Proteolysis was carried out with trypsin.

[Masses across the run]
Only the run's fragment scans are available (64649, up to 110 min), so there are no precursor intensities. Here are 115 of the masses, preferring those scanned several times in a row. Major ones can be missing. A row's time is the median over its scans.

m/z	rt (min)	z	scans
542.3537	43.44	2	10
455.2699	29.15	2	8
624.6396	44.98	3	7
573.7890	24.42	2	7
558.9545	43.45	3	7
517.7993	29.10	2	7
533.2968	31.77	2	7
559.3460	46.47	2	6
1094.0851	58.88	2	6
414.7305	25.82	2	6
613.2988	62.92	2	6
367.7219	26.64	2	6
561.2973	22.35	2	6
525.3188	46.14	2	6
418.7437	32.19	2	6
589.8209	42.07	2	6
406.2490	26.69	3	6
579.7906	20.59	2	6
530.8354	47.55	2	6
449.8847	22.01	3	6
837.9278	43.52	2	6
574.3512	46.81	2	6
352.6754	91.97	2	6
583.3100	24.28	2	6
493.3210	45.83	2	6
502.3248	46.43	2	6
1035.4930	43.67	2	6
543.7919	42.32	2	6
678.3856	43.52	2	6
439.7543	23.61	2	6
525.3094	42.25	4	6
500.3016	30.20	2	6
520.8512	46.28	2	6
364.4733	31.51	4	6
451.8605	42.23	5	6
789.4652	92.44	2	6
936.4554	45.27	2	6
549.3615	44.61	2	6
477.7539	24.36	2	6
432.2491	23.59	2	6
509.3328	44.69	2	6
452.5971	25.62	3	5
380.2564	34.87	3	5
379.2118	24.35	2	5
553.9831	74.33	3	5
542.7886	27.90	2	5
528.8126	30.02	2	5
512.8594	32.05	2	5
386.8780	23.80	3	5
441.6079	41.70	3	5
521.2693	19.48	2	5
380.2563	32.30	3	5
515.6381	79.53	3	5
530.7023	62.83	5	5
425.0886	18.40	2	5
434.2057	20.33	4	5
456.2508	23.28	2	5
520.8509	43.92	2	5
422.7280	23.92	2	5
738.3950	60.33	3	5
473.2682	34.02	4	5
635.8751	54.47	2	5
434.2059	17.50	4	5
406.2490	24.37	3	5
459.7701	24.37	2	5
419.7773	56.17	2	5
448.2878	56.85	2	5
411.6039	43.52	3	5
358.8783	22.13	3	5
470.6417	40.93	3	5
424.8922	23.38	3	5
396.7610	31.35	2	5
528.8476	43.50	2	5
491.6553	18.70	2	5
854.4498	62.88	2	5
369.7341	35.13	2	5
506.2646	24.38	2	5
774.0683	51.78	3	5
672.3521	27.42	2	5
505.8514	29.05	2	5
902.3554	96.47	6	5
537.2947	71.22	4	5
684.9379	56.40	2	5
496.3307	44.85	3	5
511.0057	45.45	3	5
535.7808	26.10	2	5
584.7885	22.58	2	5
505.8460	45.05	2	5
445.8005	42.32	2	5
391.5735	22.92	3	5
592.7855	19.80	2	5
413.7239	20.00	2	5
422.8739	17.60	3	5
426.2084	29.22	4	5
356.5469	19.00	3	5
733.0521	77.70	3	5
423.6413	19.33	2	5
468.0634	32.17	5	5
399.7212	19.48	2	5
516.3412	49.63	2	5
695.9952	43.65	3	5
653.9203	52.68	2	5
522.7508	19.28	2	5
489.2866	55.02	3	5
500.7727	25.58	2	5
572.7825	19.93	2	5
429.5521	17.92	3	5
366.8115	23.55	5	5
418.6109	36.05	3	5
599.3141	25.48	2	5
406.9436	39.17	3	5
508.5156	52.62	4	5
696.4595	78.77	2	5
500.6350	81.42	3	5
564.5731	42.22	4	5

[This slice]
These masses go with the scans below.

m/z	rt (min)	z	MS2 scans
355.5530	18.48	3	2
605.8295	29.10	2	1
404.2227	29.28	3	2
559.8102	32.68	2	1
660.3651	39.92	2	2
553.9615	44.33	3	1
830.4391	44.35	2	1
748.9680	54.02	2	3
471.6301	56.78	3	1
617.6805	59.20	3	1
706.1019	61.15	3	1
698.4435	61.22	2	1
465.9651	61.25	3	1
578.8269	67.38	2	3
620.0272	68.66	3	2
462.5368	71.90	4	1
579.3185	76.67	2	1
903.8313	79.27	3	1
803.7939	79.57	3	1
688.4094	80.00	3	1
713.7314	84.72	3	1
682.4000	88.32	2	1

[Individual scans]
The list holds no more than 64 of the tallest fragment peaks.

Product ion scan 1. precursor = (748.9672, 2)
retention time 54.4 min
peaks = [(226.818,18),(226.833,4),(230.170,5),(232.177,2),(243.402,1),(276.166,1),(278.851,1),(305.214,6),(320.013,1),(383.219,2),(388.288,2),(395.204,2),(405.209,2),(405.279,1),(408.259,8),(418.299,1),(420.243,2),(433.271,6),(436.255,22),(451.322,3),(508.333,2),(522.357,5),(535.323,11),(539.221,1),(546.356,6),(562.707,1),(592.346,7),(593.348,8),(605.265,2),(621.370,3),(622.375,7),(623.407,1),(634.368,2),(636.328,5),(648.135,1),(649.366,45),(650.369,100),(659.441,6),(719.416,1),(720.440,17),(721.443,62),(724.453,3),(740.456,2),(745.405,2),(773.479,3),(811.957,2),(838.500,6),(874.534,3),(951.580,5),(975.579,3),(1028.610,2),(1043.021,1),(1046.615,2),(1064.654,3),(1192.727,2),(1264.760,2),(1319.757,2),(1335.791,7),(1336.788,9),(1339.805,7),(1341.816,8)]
Fragment annotation: 451.322 [y1+ +K[TMTpro]], 522.357 [y2+ +A], 623.407 [y3+ +T], 724.453 [y4+ +T], 838.500 [y5+ +N], 951.580 [y6+ +I], 1064.654 [y7+ +L], 433.271 [b1+ +[TMTpro]-Q], 546.356 [b2+ +L], 659.441 [b3+ +I], 773.479 [b4+ +N], 874.534 [b5+ +T], 975.579 [b6+ +T], 1046.615 [b7+ +A], 1028.610 [b7-H2O+], 405.279 [a1+], 740.456 [precursor-NH3++], 305.214 [whole tag]
Peptide candidates:
1) [TMTpro]-QLINTTAK[TMTpro] 90%

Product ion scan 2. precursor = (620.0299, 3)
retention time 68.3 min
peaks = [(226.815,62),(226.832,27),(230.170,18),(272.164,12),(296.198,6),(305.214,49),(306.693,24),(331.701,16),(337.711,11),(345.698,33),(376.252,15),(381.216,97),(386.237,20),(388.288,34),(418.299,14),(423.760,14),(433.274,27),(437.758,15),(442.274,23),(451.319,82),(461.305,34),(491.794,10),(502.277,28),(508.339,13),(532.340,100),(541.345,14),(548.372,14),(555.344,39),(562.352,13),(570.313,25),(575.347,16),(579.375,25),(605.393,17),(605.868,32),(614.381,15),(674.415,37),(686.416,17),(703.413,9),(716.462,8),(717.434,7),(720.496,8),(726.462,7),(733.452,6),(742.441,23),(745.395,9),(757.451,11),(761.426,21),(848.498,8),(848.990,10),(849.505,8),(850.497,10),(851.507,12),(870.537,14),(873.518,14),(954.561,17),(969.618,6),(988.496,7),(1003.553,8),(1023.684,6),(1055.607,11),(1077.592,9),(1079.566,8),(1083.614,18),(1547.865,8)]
Fragment annotation: 451.319 [y1+ +K[TMTpro]], 579.375 [y2+ +Q], 742.441 [y3+ +Y], 442.274 [b1+ +[TMTpro]-H], 272.164 [b2++ +T], 345.698 [b3++ +F], 761.426 [b4+ +A], 381.216 [b4++], 437.758 [b5++ +I], 1003.553 [b6+ +E], 502.277 [b6++], 562.352 [y2-NH3+], 305.214 [whole tag]
Peptide candidates:
1) [TMTpro]-HTFAIELYQK[TMTpro] 99%

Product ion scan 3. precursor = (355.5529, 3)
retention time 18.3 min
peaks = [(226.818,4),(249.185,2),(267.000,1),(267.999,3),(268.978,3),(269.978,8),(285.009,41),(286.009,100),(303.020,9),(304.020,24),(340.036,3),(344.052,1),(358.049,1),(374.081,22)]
Fragment annotation: no assignments
Peptide candidates: unknown

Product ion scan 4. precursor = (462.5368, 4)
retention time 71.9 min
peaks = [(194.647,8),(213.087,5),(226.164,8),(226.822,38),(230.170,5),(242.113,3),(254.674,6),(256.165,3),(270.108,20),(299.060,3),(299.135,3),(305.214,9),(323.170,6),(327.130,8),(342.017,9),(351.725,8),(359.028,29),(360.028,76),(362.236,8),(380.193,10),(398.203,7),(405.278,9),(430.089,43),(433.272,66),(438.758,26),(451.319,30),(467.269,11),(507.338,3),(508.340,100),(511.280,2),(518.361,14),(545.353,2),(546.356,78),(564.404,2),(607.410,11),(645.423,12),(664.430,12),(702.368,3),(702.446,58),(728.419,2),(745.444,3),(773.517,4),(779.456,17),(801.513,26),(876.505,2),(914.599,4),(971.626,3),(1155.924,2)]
Fragment annotation: 451.319 [y1+ +K[TMTpro]], 226.164 [y1++], 508.340 [y2+ +G], 254.674 [y2++], 607.410 [y3+ +V], 664.430 [y4+ +G], 779.456 [y5+ +N[Deamidated]], 876.505 [y6+ +P], 438.758 [y6++], 467.269 [y7++ +G], 362.236 [b1+ +[TMTpro]-G], 433.272 [b2+ +A], 546.356 [b3+ +I], 645.423 [b4+ +V], 702.446 [b5+ +G], 801.513 [b6+ +V], 914.599 [b7+ +I], 971.626 [b8+ +G], 405.278 [a2+], 518.361 [a3+], 773.517 [a6+], 213.087 [internal PN[Deamidated]], 256.165 [internal VGV], 270.108 [internal GPN[Deamidated]], 327.130 [internal GPN[Deamidated]G], 305.214 [whole tag]
Peptide candidates:
1) [TMTpro]-GAIVGVIGPN[Deamidated]GVGK[TMTpro] 99%

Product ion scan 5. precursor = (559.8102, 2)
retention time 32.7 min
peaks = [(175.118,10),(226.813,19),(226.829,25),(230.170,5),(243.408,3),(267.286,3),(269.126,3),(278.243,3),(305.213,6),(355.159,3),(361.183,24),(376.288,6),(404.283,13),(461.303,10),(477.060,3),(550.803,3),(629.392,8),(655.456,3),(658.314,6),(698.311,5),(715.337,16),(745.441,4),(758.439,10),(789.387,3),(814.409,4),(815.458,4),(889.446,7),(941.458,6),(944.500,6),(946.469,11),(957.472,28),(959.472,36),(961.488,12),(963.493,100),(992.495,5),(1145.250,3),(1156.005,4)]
Fragment annotation: 175.118 [y1+ +R], 361.183 [y3+ +GE], 658.314 [y6+ +PAE], 715.337 [y7+ +G], 404.283 [b1+ +[TMTpro]-V], 461.303 [b2+ +G], 629.392 [b4+ +PA], 758.439 [b5+ +E], 815.458 [b6+ +G], 944.500 [b7+ +E], 698.311 [y7-NH3+], 376.288 [a1+], 550.803 [precursor-H2O++], 355.159 [internal GPAE], 305.213 [whole tag]
Peptide candidates:
1) [TMTpro]-VGPAEGER 99%

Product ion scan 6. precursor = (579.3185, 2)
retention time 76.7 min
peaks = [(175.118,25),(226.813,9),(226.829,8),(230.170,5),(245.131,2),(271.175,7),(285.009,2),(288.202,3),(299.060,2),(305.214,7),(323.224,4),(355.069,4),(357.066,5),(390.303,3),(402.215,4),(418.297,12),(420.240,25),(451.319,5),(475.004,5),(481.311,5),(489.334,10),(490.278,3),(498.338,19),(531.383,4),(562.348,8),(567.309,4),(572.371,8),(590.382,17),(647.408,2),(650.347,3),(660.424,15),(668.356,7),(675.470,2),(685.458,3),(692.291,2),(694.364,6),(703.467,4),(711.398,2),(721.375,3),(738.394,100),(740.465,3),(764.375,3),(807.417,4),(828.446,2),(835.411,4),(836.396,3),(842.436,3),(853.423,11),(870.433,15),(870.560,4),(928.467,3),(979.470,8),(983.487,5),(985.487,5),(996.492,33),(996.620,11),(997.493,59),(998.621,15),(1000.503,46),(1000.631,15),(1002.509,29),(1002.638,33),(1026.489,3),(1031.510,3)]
Fragment annotation: 175.118 [y1+ +R], 288.202 [y2+ +L], 490.278 [y4+ +AM], 738.394 [y6+ +FT], 420.240 [b1+ +[TMTpro]-N[Deamidated]], 567.309 [b2+ +F], 668.356 [b3+ +T], 870.433 [b5+ +AM], 271.175 [y2-NH3+], 402.215 [y3-NH3+], 650.347 [b3-H2O+], 721.375 [b4-H2O+], 842.436 [a5+], 305.214 [whole tag]
Peptide candidates:
1) [TMTpro]-N[Deamidated]FTAMLR 95%

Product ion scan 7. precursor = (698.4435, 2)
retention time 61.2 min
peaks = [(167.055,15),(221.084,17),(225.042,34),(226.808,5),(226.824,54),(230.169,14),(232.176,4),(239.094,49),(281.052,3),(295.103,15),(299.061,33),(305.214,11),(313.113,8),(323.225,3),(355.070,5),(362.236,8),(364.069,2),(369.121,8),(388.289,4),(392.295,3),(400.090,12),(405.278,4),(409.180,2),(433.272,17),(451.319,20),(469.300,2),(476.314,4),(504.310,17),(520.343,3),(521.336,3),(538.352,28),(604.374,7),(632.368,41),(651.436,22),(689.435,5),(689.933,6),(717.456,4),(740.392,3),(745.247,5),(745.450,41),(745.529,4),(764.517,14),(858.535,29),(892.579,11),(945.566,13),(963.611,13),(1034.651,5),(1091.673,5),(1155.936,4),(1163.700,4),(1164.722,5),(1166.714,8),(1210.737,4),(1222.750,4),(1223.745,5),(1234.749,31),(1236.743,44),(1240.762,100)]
Fragment annotation: 451.319 [y1+ +K[TMTpro]], 538.352 [y2+ +S], 651.436 [y3+ +L], 764.517 [y4+ +L], 892.579 [y5+ +Q], 963.611 [y6+ +A], 1034.651 [y7+ +A], 362.236 [b1+ +[TMTpro]-G], 433.272 [b2+ +A], 504.310 [b3+ +A], 632.368 [b4+ +Q], 745.450 [b5+ +L], 858.535 [b6+ +L], 945.566 [b7+ +S], 520.343 [y2-H2O+], 405.278 [a2+], 476.314 [a3+], 604.374 [a4+], 717.456 [a5+], 689.435 [precursor-H2O++], 689.933 [precursor-NH3++], 305.214 [whole tag]
Peptide candidates:
1) [TMTpro]-GAAQLLSK[TMTpro] 99%

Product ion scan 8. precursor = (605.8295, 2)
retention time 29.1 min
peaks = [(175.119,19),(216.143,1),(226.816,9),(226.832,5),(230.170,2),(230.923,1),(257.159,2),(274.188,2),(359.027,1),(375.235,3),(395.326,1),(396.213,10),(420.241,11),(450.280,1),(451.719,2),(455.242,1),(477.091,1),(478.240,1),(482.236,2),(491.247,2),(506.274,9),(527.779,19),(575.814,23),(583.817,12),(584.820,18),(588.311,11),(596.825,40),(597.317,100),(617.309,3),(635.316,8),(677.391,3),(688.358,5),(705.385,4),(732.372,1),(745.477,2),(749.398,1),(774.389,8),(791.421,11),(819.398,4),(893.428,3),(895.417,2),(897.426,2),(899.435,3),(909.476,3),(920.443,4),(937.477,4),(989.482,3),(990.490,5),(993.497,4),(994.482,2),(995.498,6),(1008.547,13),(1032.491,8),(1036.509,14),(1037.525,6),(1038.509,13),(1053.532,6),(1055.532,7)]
Fragment annotation: 175.119 [y1+ +R], 274.188 [y2+ +V], 375.235 [y3+ +T], 506.274 [y4+ +M], 635.316 [y5+ +E], 791.421 [y6+ +R], 396.213 [y6++], 420.241 [b1+ +[TMTpro]-D], 705.385 [b3+ +RE], 937.477 [b5+ +MT], 257.159 [y2-NH3+], 617.309 [y5-H2O+], 774.389 [y6-NH3+], 688.358 [b3-NH3+], 819.398 [b4-NH3+], 920.443 [b5-NH3+], 677.391 [a3+], 909.476 [a5+], 596.825 [precursor-H2O++], 597.317 [precursor-NH3++]
Peptide candidates:
1) [TMTpro]-DREMTVR 99%

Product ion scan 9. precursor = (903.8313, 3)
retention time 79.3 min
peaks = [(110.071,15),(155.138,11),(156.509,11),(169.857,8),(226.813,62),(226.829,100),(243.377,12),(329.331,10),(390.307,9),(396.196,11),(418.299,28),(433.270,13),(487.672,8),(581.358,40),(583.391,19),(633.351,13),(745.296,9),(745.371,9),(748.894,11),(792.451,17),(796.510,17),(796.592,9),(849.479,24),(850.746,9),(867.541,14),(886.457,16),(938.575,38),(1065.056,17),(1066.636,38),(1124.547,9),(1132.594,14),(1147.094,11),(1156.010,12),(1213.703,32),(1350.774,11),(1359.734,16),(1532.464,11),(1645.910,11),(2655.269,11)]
Fragment annotation: 583.391 [y5+], 796.510 [y8+ +GGV], 867.541 [y9+ +A], 938.575 [y10+ +A], 1066.636 [y11+ +Q], 1213.703 [y12+ +F], 1350.774 [y13+ +H], 1065.056 [y21++], 418.299 [b1+ +[TMTpro]-L], 581.358 [b2+ +Y], 792.451 [b4+ +PN], 849.479 [b5+ +G], 1132.594 [b8+ +PAD], 1359.734 [b10+ +IN], 748.894 [b11++ +H], 886.457 [b13++ +FQ], 390.307 [a1+], 110.071 [Imm-H]
Peptide candidates:
1) [TMTpro]-LYPNGPADINHFQAAGGVPVLVR 99%

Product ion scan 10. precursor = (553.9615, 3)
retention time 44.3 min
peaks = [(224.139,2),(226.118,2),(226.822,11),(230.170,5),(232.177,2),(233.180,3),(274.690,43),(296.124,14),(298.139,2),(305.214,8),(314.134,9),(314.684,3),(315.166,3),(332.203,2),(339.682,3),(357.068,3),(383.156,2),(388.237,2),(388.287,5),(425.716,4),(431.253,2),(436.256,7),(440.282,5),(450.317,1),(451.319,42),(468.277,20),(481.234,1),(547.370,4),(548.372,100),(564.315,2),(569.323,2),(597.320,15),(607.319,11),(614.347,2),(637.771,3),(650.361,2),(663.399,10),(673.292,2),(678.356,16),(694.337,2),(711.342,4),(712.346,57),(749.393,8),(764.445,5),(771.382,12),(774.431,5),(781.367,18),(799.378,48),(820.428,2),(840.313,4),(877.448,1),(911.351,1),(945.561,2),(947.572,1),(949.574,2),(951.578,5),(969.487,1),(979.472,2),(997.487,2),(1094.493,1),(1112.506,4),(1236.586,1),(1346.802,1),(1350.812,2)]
Fragment annotation: 451.319 [y1+ +K[TMTpro]], 548.372 [y2+ +P], 274.690 [y2++], 663.399 [y3+ +D], 332.203 [y3++], 764.445 [y4+ +T], 431.253 [y5++ +P], 468.277 [b1+ +[TMTpro]-Y], 597.320 [b2+ +E], 712.346 [b3+ +D], 799.378 [b4+ +S], 997.487 [b6+ +PT], 1112.506 [b7+ +D], 694.337 [b3-H2O+], 781.367 [b4-H2O+], 979.472 [b6-H2O+], 1094.493 [b7-H2O+], 440.282 [a1+], 569.323 [a2+], 771.382 [a4+], 969.487 [a6+], 296.124 [internal PTD-H2O], 314.134 [internal PTD], 305.214 [whole tag]
Peptide candidates:
1) [TMTpro]-YEDSPTDPK[TMTpro] 99%

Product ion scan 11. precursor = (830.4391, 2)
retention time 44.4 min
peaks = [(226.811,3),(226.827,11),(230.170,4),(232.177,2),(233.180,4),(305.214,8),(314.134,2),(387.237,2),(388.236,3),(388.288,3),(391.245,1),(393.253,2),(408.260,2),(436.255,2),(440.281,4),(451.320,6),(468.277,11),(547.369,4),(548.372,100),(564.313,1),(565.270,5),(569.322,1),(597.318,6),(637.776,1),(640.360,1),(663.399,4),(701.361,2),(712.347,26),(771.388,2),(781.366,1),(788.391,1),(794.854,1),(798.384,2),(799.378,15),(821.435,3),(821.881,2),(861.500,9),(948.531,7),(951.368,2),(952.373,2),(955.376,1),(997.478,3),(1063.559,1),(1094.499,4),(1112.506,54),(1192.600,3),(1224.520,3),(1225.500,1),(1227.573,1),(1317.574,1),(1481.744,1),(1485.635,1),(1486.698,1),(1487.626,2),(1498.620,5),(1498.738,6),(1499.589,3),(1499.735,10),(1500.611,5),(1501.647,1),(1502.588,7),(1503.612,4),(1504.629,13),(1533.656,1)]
The same neutral mass as scan 10, in a different charge state and at about the same time. The peaks in common include that scan's b2+, b3+, b4+, b6+, b7+, y1+, y2+ and y3+.
Fragment annotation: 451.320 [y1+ +K[TMTpro]], 548.372 [y2+ +P], 663.399 [y3+ +D], 861.500 [y5+ +PT], 948.531 [y6+ +S], 1063.559 [y7+ +D], 1192.600 [y8+ +E], 468.277 [b1+ +[TMTpro]-Y], 597.318 [b2+ +E], 712.347 [b3+ +D], 799.378 [b4+ +S], 997.478 [b6+ +PT], 1112.506 [b7+ +D], 781.366 [b4-H2O+], 1094.499 [b7-H2O+], 440.281 [a1+], 569.322 [a2+], 771.388 [a4+], 821.435 [precursor-H2O++], 314.134 [internal PTD], 305.214 [whole tag]
Peptide candidates:
1) [TMTpro]-YEDSPTDPK[TMTpro] 99%

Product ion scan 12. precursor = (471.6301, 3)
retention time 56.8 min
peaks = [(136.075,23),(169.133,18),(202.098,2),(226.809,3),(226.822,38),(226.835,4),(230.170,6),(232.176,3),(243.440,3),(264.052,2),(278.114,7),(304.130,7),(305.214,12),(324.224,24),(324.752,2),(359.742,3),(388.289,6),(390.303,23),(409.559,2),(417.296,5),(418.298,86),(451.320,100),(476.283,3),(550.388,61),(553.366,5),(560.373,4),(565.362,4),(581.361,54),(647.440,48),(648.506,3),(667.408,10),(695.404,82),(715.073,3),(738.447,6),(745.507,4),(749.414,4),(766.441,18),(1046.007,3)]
Fragment annotation: 451.320 [y1+ +K[TMTpro]], 550.388 [y2+ +V], 647.440 [y3+ +P], 324.224 [y3++], 359.742 [y4++ +A], 418.298 [b1+ +[TMTpro]-I], 581.361 [b2+ +Y], 695.404 [b3+ +N], 766.441 [b4+ +A], 749.414 [b4-NH3+], 390.303 [a1+], 553.366 [a2+], 667.408 [a3+], 738.447 [a4+], 278.114 [internal YN], 136.075 [Imm-Y], 305.214 [whole tag]
Peptide candidates:
1) [TMTpro]-IYNAPVK[TMTpro] 98%

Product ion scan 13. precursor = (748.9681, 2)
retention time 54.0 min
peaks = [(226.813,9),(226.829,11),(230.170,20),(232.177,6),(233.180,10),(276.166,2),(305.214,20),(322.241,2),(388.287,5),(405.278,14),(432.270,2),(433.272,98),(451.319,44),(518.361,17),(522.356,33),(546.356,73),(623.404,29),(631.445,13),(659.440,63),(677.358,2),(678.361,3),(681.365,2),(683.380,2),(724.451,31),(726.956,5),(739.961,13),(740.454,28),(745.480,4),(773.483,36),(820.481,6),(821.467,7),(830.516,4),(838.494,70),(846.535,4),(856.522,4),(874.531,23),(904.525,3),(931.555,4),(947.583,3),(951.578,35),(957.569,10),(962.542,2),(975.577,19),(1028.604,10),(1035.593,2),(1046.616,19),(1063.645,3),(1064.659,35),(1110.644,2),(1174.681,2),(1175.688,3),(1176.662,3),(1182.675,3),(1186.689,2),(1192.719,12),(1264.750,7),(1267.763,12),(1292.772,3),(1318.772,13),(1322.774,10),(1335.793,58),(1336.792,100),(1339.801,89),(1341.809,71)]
Same precursor as scan 1 and at about the same time. Recurring here: that scan's b7+, y1+, y2+, y3+, y4+, y5+, y6+ and y7+.
Fragment annotation: 451.319 [y1+ +K[TMTpro]], 522.356 [y2+ +A], 623.404 [y3+ +T], 724.451 [y4+ +T], 838.494 [y5+ +N], 951.578 [y6+ +I], 1064.659 [y7+ +L], 433.272 [b1+ +[TMTpro]-Q], 546.356 [b2+ +L], 659.440 [b3+ +I], 773.483 [b4+ +N], 874.531 [b5+ +T], 975.577 [b6+ +T], 1046.616 [b7+ +A], 820.481 [y5-H2O+], 821.467 [y5-NH3+], 856.522 [b5-H2O+], 957.569 [b6-H2O+], 1028.604 [b7-H2O+], 405.278 [a1+], 518.361 [a2+], 631.445 [a3+], 846.535 [a5+], 947.583 [a6+], 739.961 [precursor-H2O++], 740.454 [precursor-NH3++], 305.214 [whole tag]
Peptide candidates:
1) [TMTpro]-QLINTTAK[TMTpro] 99%

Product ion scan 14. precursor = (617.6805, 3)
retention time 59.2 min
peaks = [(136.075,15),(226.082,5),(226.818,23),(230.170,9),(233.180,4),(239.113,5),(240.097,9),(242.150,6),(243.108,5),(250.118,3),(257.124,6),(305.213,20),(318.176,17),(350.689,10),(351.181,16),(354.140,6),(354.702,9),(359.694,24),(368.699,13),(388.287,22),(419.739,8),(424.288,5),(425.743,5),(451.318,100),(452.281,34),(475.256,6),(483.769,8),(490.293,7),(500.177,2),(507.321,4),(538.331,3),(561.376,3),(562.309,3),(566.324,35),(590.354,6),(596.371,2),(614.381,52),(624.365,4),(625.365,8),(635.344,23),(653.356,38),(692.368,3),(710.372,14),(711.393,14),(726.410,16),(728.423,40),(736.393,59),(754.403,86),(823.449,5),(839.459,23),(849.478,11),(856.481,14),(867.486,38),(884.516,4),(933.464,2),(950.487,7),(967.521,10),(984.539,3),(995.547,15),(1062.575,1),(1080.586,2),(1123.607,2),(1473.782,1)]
Fragment annotation: 451.318 [y1+ +K[TMTpro]], 614.381 [y2+ +Y], 728.423 [y3+ +N], 856.481 [y4+ +Q], 984.539 [y5+ +Q], 452.281 [b1+ +[TMTpro]-F], 566.324 [b2+ +N], 653.356 [b3+ +S], 754.403 [b4+ +T], 867.486 [b5+ +L], 995.547 [b6+ +Q], 1123.607 [b7+ +Q], 596.371 [y2-H2O+], 711.393 [y3-NH3+], 839.459 [y4-NH3+], 967.521 [y5-NH3+], 635.344 [b3-H2O+], 736.393 [b4-H2O+], 849.478 [b5-H2O+], 424.288 [a1+], 538.331 [a2+], 625.365 [a3+], 726.410 [a4+], 242.150 [internal LQ], 243.108 [internal QN], 257.124 [internal QQ], 136.075 [Imm-Y], 305.213 [whole tag]
Peptide candidates:
1) [TMTpro]-FNSTLQQNYK[TMTpro] 99%

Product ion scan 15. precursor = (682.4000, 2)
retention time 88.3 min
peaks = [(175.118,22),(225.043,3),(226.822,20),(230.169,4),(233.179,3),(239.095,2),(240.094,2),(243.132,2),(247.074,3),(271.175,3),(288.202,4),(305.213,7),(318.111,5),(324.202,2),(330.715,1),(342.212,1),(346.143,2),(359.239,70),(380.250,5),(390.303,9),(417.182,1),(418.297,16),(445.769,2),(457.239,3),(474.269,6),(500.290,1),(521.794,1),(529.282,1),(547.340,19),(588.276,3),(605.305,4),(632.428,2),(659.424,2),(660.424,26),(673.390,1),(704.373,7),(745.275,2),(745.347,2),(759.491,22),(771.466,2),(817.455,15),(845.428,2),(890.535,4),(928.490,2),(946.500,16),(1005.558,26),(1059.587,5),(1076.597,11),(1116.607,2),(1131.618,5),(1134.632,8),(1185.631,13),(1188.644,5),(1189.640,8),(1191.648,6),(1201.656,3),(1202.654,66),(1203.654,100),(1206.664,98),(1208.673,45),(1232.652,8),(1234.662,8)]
Fragment annotation: 175.118 [y1+ +R], 288.202 [y2+ +L], 359.239 [y3+ +A], 474.269 [y4+ +D], 605.305 [y5+ +M], 704.373 [y6+ +V], 817.455 [y7+ +I], 946.500 [y8+ +E], 418.297 [b1+ +[TMTpro]-I], 547.340 [b2+ +E], 660.424 [b3+ +I], 759.491 [b4+ +V], 890.535 [b5+ +M], 1005.558 [b6+ +D], 1076.597 [b7+ +A], 271.175 [y2-NH3+], 342.212 [y3-NH3+], 457.239 [y4-NH3+], 588.276 [y5-NH3+], 928.490 [y8-H2O+], 390.303 [a1+], 632.428 [a3+], 673.390 [precursor-H2O++], 318.111 [internal MDA], 346.143 [internal VMD], 417.182 [internal VMDA], 305.213 [whole tag]
Peptide candidates:
1) [TMTpro]-IEIVMDALR 99%

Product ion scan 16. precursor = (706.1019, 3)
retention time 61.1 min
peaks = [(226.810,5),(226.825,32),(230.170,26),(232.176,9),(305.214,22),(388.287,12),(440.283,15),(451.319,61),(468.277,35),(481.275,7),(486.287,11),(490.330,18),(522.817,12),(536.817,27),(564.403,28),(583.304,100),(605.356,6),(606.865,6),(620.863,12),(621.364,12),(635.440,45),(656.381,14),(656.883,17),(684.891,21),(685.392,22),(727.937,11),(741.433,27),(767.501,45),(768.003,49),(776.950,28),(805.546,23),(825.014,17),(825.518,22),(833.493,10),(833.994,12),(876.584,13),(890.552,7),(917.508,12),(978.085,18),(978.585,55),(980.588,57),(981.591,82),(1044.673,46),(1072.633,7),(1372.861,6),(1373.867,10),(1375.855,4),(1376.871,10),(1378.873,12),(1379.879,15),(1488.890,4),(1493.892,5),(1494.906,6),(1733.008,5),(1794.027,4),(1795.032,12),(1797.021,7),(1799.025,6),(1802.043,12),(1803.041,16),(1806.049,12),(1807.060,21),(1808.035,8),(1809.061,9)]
Fragment annotation: 451.319 [y1+ +K[TMTpro]], 564.403 [y2+ +I], 635.440 [y3+ +A], 805.546 [y5+ +GI], 876.584 [y6+ +A], 1044.673 [y8+ +PA], 767.501 [y10++ +GK[TMTpro]], 825.014 [y11++ +N[Deamidated]], 468.277 [b1+ +[TMTpro]-Y], 583.304 [b2+ +N[Deamidated]], 1072.633 [b4+ +GK[TMTpro]], 536.817 [b4++], 620.863 [b6++ +PA], 656.381 [b7++ +A], 684.891 [b8++ +G], 741.433 [b9++ +I], 776.950 [b10++ +A], 833.493 [b11++ +I], 440.283 [a1+], 481.275 [internal PAAGIA], 490.330 [internal GK[TMTpro]], 605.356 [internal N[Deamidated]GK[TMTpro]], 305.214 [whole tag], 621.364 [b6++ 13C], 656.883 [b7++ 13C], 685.392 [b8++ 13C], 768.003 [y10++ 13C], 825.518 [y11++ 13C], 833.994 [b11++ 13C]
Peptide candidates:
1) [TMTpro]-YN[Deamidated]GK[TMTpro]PAAGIAIK[TMTpro] 99%

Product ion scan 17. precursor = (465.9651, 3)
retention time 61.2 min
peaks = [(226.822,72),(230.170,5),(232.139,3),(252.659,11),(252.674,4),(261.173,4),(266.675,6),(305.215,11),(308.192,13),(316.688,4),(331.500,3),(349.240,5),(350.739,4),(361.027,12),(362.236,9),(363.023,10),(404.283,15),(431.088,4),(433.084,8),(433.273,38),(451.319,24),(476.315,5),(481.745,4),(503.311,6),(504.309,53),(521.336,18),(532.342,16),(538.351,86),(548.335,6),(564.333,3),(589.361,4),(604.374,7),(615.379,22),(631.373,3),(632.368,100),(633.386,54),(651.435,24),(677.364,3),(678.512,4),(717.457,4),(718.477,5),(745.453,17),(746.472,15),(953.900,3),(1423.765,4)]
The same neutral mass as scan 7, in a different charge state and at about the same time. Shared peaks include scan 7's b1+, b2+, b3+, b4+, b5+, y1+, y2+ and y3+.
Fragment annotation: 451.319 [y1+ +K[TMTpro]], 538.351 [y2+ +S], 651.435 [y3+ +L], 362.236 [b1+ +[TMTpro]-G], 433.273 [b2+ +A], 504.309 [b3+ +A], 632.368 [b4+ +Q], 745.453 [b5+ +L], 476.315 [a3+], 604.374 [a4+], 717.457 [a5+], 305.215 [whole tag]
Peptide candidates:
1) [TMTpro]-GAAQLLSK[TMTpro] 99%

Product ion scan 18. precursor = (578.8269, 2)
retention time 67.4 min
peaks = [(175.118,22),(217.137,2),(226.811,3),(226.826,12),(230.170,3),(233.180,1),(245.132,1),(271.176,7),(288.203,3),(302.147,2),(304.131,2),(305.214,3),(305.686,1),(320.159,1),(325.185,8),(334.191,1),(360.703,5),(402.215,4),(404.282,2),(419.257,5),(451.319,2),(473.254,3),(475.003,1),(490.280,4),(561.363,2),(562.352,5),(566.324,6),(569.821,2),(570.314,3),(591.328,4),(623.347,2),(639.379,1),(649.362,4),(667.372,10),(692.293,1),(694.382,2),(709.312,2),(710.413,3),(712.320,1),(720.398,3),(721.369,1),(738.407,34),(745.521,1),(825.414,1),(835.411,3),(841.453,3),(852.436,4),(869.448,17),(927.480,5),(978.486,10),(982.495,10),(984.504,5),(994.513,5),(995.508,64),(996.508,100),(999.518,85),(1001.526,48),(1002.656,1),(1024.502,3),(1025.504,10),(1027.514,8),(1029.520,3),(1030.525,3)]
Relative to scan 6, this peptide measures about 0.98 Da lighter. Shared peaks include that scan's y1+, y2+ and y4+. Shifted by that mass: scan 6's b1+ to 419.257, b2+ to 566.324, b3+ to 667.372, b5+ to 869.448.
Fragment annotation: 175.118 [y1+ +R], 288.203 [y2+ +L], 490.280 [y4+ +AM], 591.328 [y5+ +T], 419.257 [b1+ +[TMTpro]-N], 566.324 [b2+ +F], 667.372 [b3+ +T], 738.407 [b4+ +A], 869.448 [b5+ +M], 271.176 [y2-NH3+], 402.215 [y3-NH3+], 473.254 [y4-NH3+], 721.369 [y6-NH3+], 649.362 [b3-H2O+], 720.398 [b4-H2O+], 639.379 [a3+], 710.413 [a4+], 841.453 [a5+], 569.821 [precursor-H2O++], 570.314 [precursor-NH3++], 302.147 [internal FTA-H2O], 304.131 [internal TAM], 320.159 [internal FTA], 305.214 [whole tag]
Peptide candidates:
1) [TMTpro]-NFTAMLR 99%

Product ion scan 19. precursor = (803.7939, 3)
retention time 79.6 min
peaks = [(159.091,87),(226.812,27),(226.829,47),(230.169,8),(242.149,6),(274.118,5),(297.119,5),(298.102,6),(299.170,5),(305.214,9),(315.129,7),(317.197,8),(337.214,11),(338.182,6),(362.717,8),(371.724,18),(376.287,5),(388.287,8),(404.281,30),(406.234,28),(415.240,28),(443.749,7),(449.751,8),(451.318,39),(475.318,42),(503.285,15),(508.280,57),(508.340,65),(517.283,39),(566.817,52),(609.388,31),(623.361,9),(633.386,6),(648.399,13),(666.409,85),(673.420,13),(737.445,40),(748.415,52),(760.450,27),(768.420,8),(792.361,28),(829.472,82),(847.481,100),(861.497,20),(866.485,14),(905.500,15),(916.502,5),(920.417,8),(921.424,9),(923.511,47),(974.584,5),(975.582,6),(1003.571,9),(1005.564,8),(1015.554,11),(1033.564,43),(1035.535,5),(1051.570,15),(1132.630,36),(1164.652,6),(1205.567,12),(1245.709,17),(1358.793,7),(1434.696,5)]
Fragment annotation: 451.318 [y1+ +K[TMTpro]], 508.340 [y2+ +G], 609.388 [y3+ +T], 666.409 [y4+ +G], 737.445 [y5+ +A], 866.485 [y6+ +E], 923.511 [y7+ +G], 1051.570 [y8+ +Q], 1164.652 [y9+ +I], 404.281 [b1+ +[TMTpro]-V], 475.318 [b2+ +A], 673.420 [b4+ +PT], 760.450 [b5+ +S], 847.481 [b6+ +S], 1033.564 [b7+ +W], 1132.630 [b8+ +V], 1245.709 [b9+ +L], 1358.793 [b10+ +I], 648.399 [y4-H2O+], 905.500 [y7-H2O+], 517.283 [y8-H2O++], 829.472 [b6-H2O+], 1015.554 [b7-H2O+], 376.287 [a1+], 1005.564 [a7+], 242.149 [internal IQ], 274.118 [internal SW], 297.119 [internal QGE-H2O], 299.170 [internal IQG], 315.129 [internal QGE], 159.091 [Imm-W], 305.214 [whole tag]
Peptide candidates:
1) [TMTpro]-VAPTSSWVLIQGEAGTGK[TMTpro] 99%
Looks chimeric with: [TMTpro]-GSLADILTQGNLQPNNEYR, charge 3, m/z 803.09; its peaks: 338.182 [y2+], 633.386 [b4+], 748.415 [b5+], 792.361 [y6+], 861.497 [b6+], 920.417 [y7+], 974.584 [b7+]

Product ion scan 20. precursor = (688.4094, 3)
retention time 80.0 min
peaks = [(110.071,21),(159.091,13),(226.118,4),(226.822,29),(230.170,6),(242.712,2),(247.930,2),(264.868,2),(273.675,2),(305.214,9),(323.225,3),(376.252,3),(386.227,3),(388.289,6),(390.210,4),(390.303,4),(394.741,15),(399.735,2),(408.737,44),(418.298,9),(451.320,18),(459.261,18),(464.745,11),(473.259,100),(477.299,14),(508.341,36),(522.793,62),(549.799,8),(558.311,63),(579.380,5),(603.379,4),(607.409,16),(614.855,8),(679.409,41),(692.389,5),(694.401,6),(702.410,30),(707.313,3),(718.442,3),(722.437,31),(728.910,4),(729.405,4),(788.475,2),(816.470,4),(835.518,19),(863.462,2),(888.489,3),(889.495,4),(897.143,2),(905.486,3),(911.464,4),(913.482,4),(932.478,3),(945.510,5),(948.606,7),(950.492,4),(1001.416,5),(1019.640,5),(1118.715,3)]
Fragment annotation: 451.320 [y1+ +K[TMTpro]], 508.341 [y2+ +G], 607.409 [y3+ +V], 722.437 [y4+ +D], 835.518 [y5+ +I], 948.606 [y6+ +L], 1019.640 [y7+ +A], 1118.715 [y8+ +V], 418.298 [b1+ +[TMTpro]-I], 679.409 [b3+ +FN], 816.470 [b4+ +H], 408.737 [b4++], 945.510 [b5+ +E], 473.259 [b5++], 522.793 [b6++ +V], 558.311 [b7++ +A], 614.855 [b8++ +L], 728.910 [b10++ +ID], 399.735 [b4-H2O++], 464.745 [b5-NH3++], 549.799 [b7-NH3++], 390.303 [a1+], 788.475 [a4+], 110.071 [Imm-H], 305.214 [whole tag], 729.405 [b10++ 13C]
Peptide candidates:
1) [TMTpro]-IFNHEVALIDVGK[TMTpro] 99%

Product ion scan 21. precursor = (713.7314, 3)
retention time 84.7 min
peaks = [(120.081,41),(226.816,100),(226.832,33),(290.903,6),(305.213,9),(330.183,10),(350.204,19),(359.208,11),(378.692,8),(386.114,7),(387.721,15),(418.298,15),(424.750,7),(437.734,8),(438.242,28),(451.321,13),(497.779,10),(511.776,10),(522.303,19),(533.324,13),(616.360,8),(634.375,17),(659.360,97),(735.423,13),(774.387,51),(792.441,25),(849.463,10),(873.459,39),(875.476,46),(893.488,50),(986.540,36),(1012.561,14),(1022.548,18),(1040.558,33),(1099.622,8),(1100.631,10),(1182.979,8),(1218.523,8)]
Fragment annotation: 522.303 [y4+], 659.360 [y5+ +H], 330.183 [y5++], 774.387 [y6+ +D], 873.459 [y7+ +V], 986.540 [y8+ +L], 1099.622 [y9+ +I], 418.298 [b1+ +[TMTpro]-L], 533.324 [b2+ +D], 634.375 [b3+ +T], 735.423 [b4+ +T], 792.441 [b5+ +G], 893.488 [b6+ +T], 1040.558 [b7+ +F], 378.692 [y6-H2O++], 616.360 [b3-H2O+], 875.476 [b6-H2O+], 1022.548 [b7-H2O+], 1012.561 [a7+], 120.081 [Imm-F], 305.213 [whole tag], 1100.631 [y9+ 13C]
Peptide candidates:
1) [TMTpro]-LDTTGTFILVDHSIFR 99%

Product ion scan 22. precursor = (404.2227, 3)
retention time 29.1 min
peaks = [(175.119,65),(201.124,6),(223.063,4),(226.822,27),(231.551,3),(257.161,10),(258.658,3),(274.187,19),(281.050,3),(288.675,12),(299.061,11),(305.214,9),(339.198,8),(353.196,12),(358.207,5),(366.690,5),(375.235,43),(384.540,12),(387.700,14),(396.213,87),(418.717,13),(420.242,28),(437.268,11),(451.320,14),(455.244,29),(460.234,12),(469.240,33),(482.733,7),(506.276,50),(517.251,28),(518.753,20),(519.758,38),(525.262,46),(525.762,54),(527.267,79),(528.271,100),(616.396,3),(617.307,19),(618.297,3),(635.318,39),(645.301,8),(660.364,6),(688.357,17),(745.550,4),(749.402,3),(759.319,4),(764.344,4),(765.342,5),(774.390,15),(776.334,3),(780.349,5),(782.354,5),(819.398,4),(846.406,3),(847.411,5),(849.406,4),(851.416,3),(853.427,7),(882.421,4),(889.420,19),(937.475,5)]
Same neutral mass as scan 8, at another charge and at about the same time. The peaks in common include scan 8's b1+, b5+, y1+, y2+, y3+, y4+, y5+ and y6++.
Fragment annotation: 175.119 [y1+ +R], 274.187 [y2+ +V], 375.235 [y3+ +T], 506.276 [y4+ +M], 635.318 [y5+ +E], 396.213 [y6++ +R], 420.242 [b1+ +[TMTpro]-D], 288.675 [b2++ +R], 353.196 [b3++ +E], 418.717 [b4++ +M], 937.475 [b5+ +T], 469.240 [b5++], 257.161 [y2-NH3+], 358.207 [y3-NH3+], 617.307 [y5-H2O+], 618.297 [y5-NH3+], 774.390 [y6-NH3+], 387.700 [y6-NH3++], 688.357 [b3-NH3+], 819.398 [b4-NH3+], 460.234 [b5-H2O++], 201.124 [internal TV], 305.214 [whole tag]
Peptide candidates:
1) [TMTpro]-DREMTVR 99%

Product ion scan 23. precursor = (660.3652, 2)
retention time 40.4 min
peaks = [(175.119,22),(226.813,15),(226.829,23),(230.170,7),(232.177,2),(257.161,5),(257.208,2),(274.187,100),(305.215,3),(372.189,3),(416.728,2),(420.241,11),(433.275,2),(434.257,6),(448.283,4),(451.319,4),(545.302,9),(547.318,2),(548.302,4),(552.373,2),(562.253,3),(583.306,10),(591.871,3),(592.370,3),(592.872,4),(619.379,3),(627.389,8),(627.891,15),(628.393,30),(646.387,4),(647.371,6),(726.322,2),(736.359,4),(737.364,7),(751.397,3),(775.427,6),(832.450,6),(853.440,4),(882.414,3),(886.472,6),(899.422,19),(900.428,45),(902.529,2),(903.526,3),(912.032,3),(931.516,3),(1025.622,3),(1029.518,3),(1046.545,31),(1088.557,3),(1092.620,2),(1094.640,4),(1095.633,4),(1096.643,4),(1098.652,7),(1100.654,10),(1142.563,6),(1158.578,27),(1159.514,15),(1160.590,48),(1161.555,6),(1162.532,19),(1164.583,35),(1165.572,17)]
Fragment annotation: 175.119 [y1+ +R], 274.187 [y2+ +V], 545.302 [y5+ +GVD], 886.472 [y8+ +NVQ], 434.257 [b1+ +[TMTpro]-Q[Deamidated]], 548.302 [b2+ +N], 647.371 [b3+ +V], 775.427 [b4+ +Q], 832.450 [b5+ +G], 931.516 [b6+ +V], 1046.545 [b7+ +D], 257.161 [y2-NH3+], 372.189 [y3-NH3+], 1029.518 [b7-NH3+], 619.379 [a3+], 903.526 [a6+], 305.215 [whole tag]
Peptide candidates:
1) [TMTpro]-Q[Deamidated]NVQGVDVR 95%

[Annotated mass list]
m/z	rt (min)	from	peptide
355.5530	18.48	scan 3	unassigned
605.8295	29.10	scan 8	[TMTpro]-DREMTVR
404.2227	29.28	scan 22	[TMTpro]-DREMTVR
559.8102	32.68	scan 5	[TMTpro]-VGPAEGER
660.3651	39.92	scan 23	[TMTpro]-Q[Deamidated]NVQGVDVR
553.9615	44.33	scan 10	[TMTpro]-YEDSPTDPK[TMTpro]
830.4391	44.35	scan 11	[TMTpro]-YEDSPTDPK[TMTpro]
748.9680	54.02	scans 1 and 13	[TMTpro]-QLINTTAK[TMTpro]
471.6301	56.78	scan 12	[TMTpro]-IYNAPVK[TMTpro]
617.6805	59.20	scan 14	[TMTpro]-FNSTLQQNYK[TMTpro]
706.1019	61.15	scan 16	[TMTpro]-YN[Deamidated]GK[TMTpro]PAAGIAIK[TMTpro]
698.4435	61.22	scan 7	[TMTpro]-GAAQLLSK[TMTpro]
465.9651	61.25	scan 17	[TMTpro]-GAAQLLSK[TMTpro]
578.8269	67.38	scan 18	[TMTpro]-NFTAMLR
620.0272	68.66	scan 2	[TMTpro]-HTFAIELYQK[TMTpro]
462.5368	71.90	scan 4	[TMTpro]-GAIVGVIGPN[Deamidated]GVGK[TMTpro]
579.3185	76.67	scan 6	[TMTpro]-N[Deamidated]FTAMLR
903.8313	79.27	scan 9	[TMTpro]-LYPNGPADINHFQAAGGVPVLVR
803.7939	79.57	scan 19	[TMTpro]-VAPTSSWVLIQGEAGTGK[TMTpro]
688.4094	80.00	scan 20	[TMTpro]-IFNHEVALIDVGK[TMTpro]
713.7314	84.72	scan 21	[TMTpro]-LDTTGTFILVDHSIFR
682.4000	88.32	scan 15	[TMTpro]-IEIVMDALR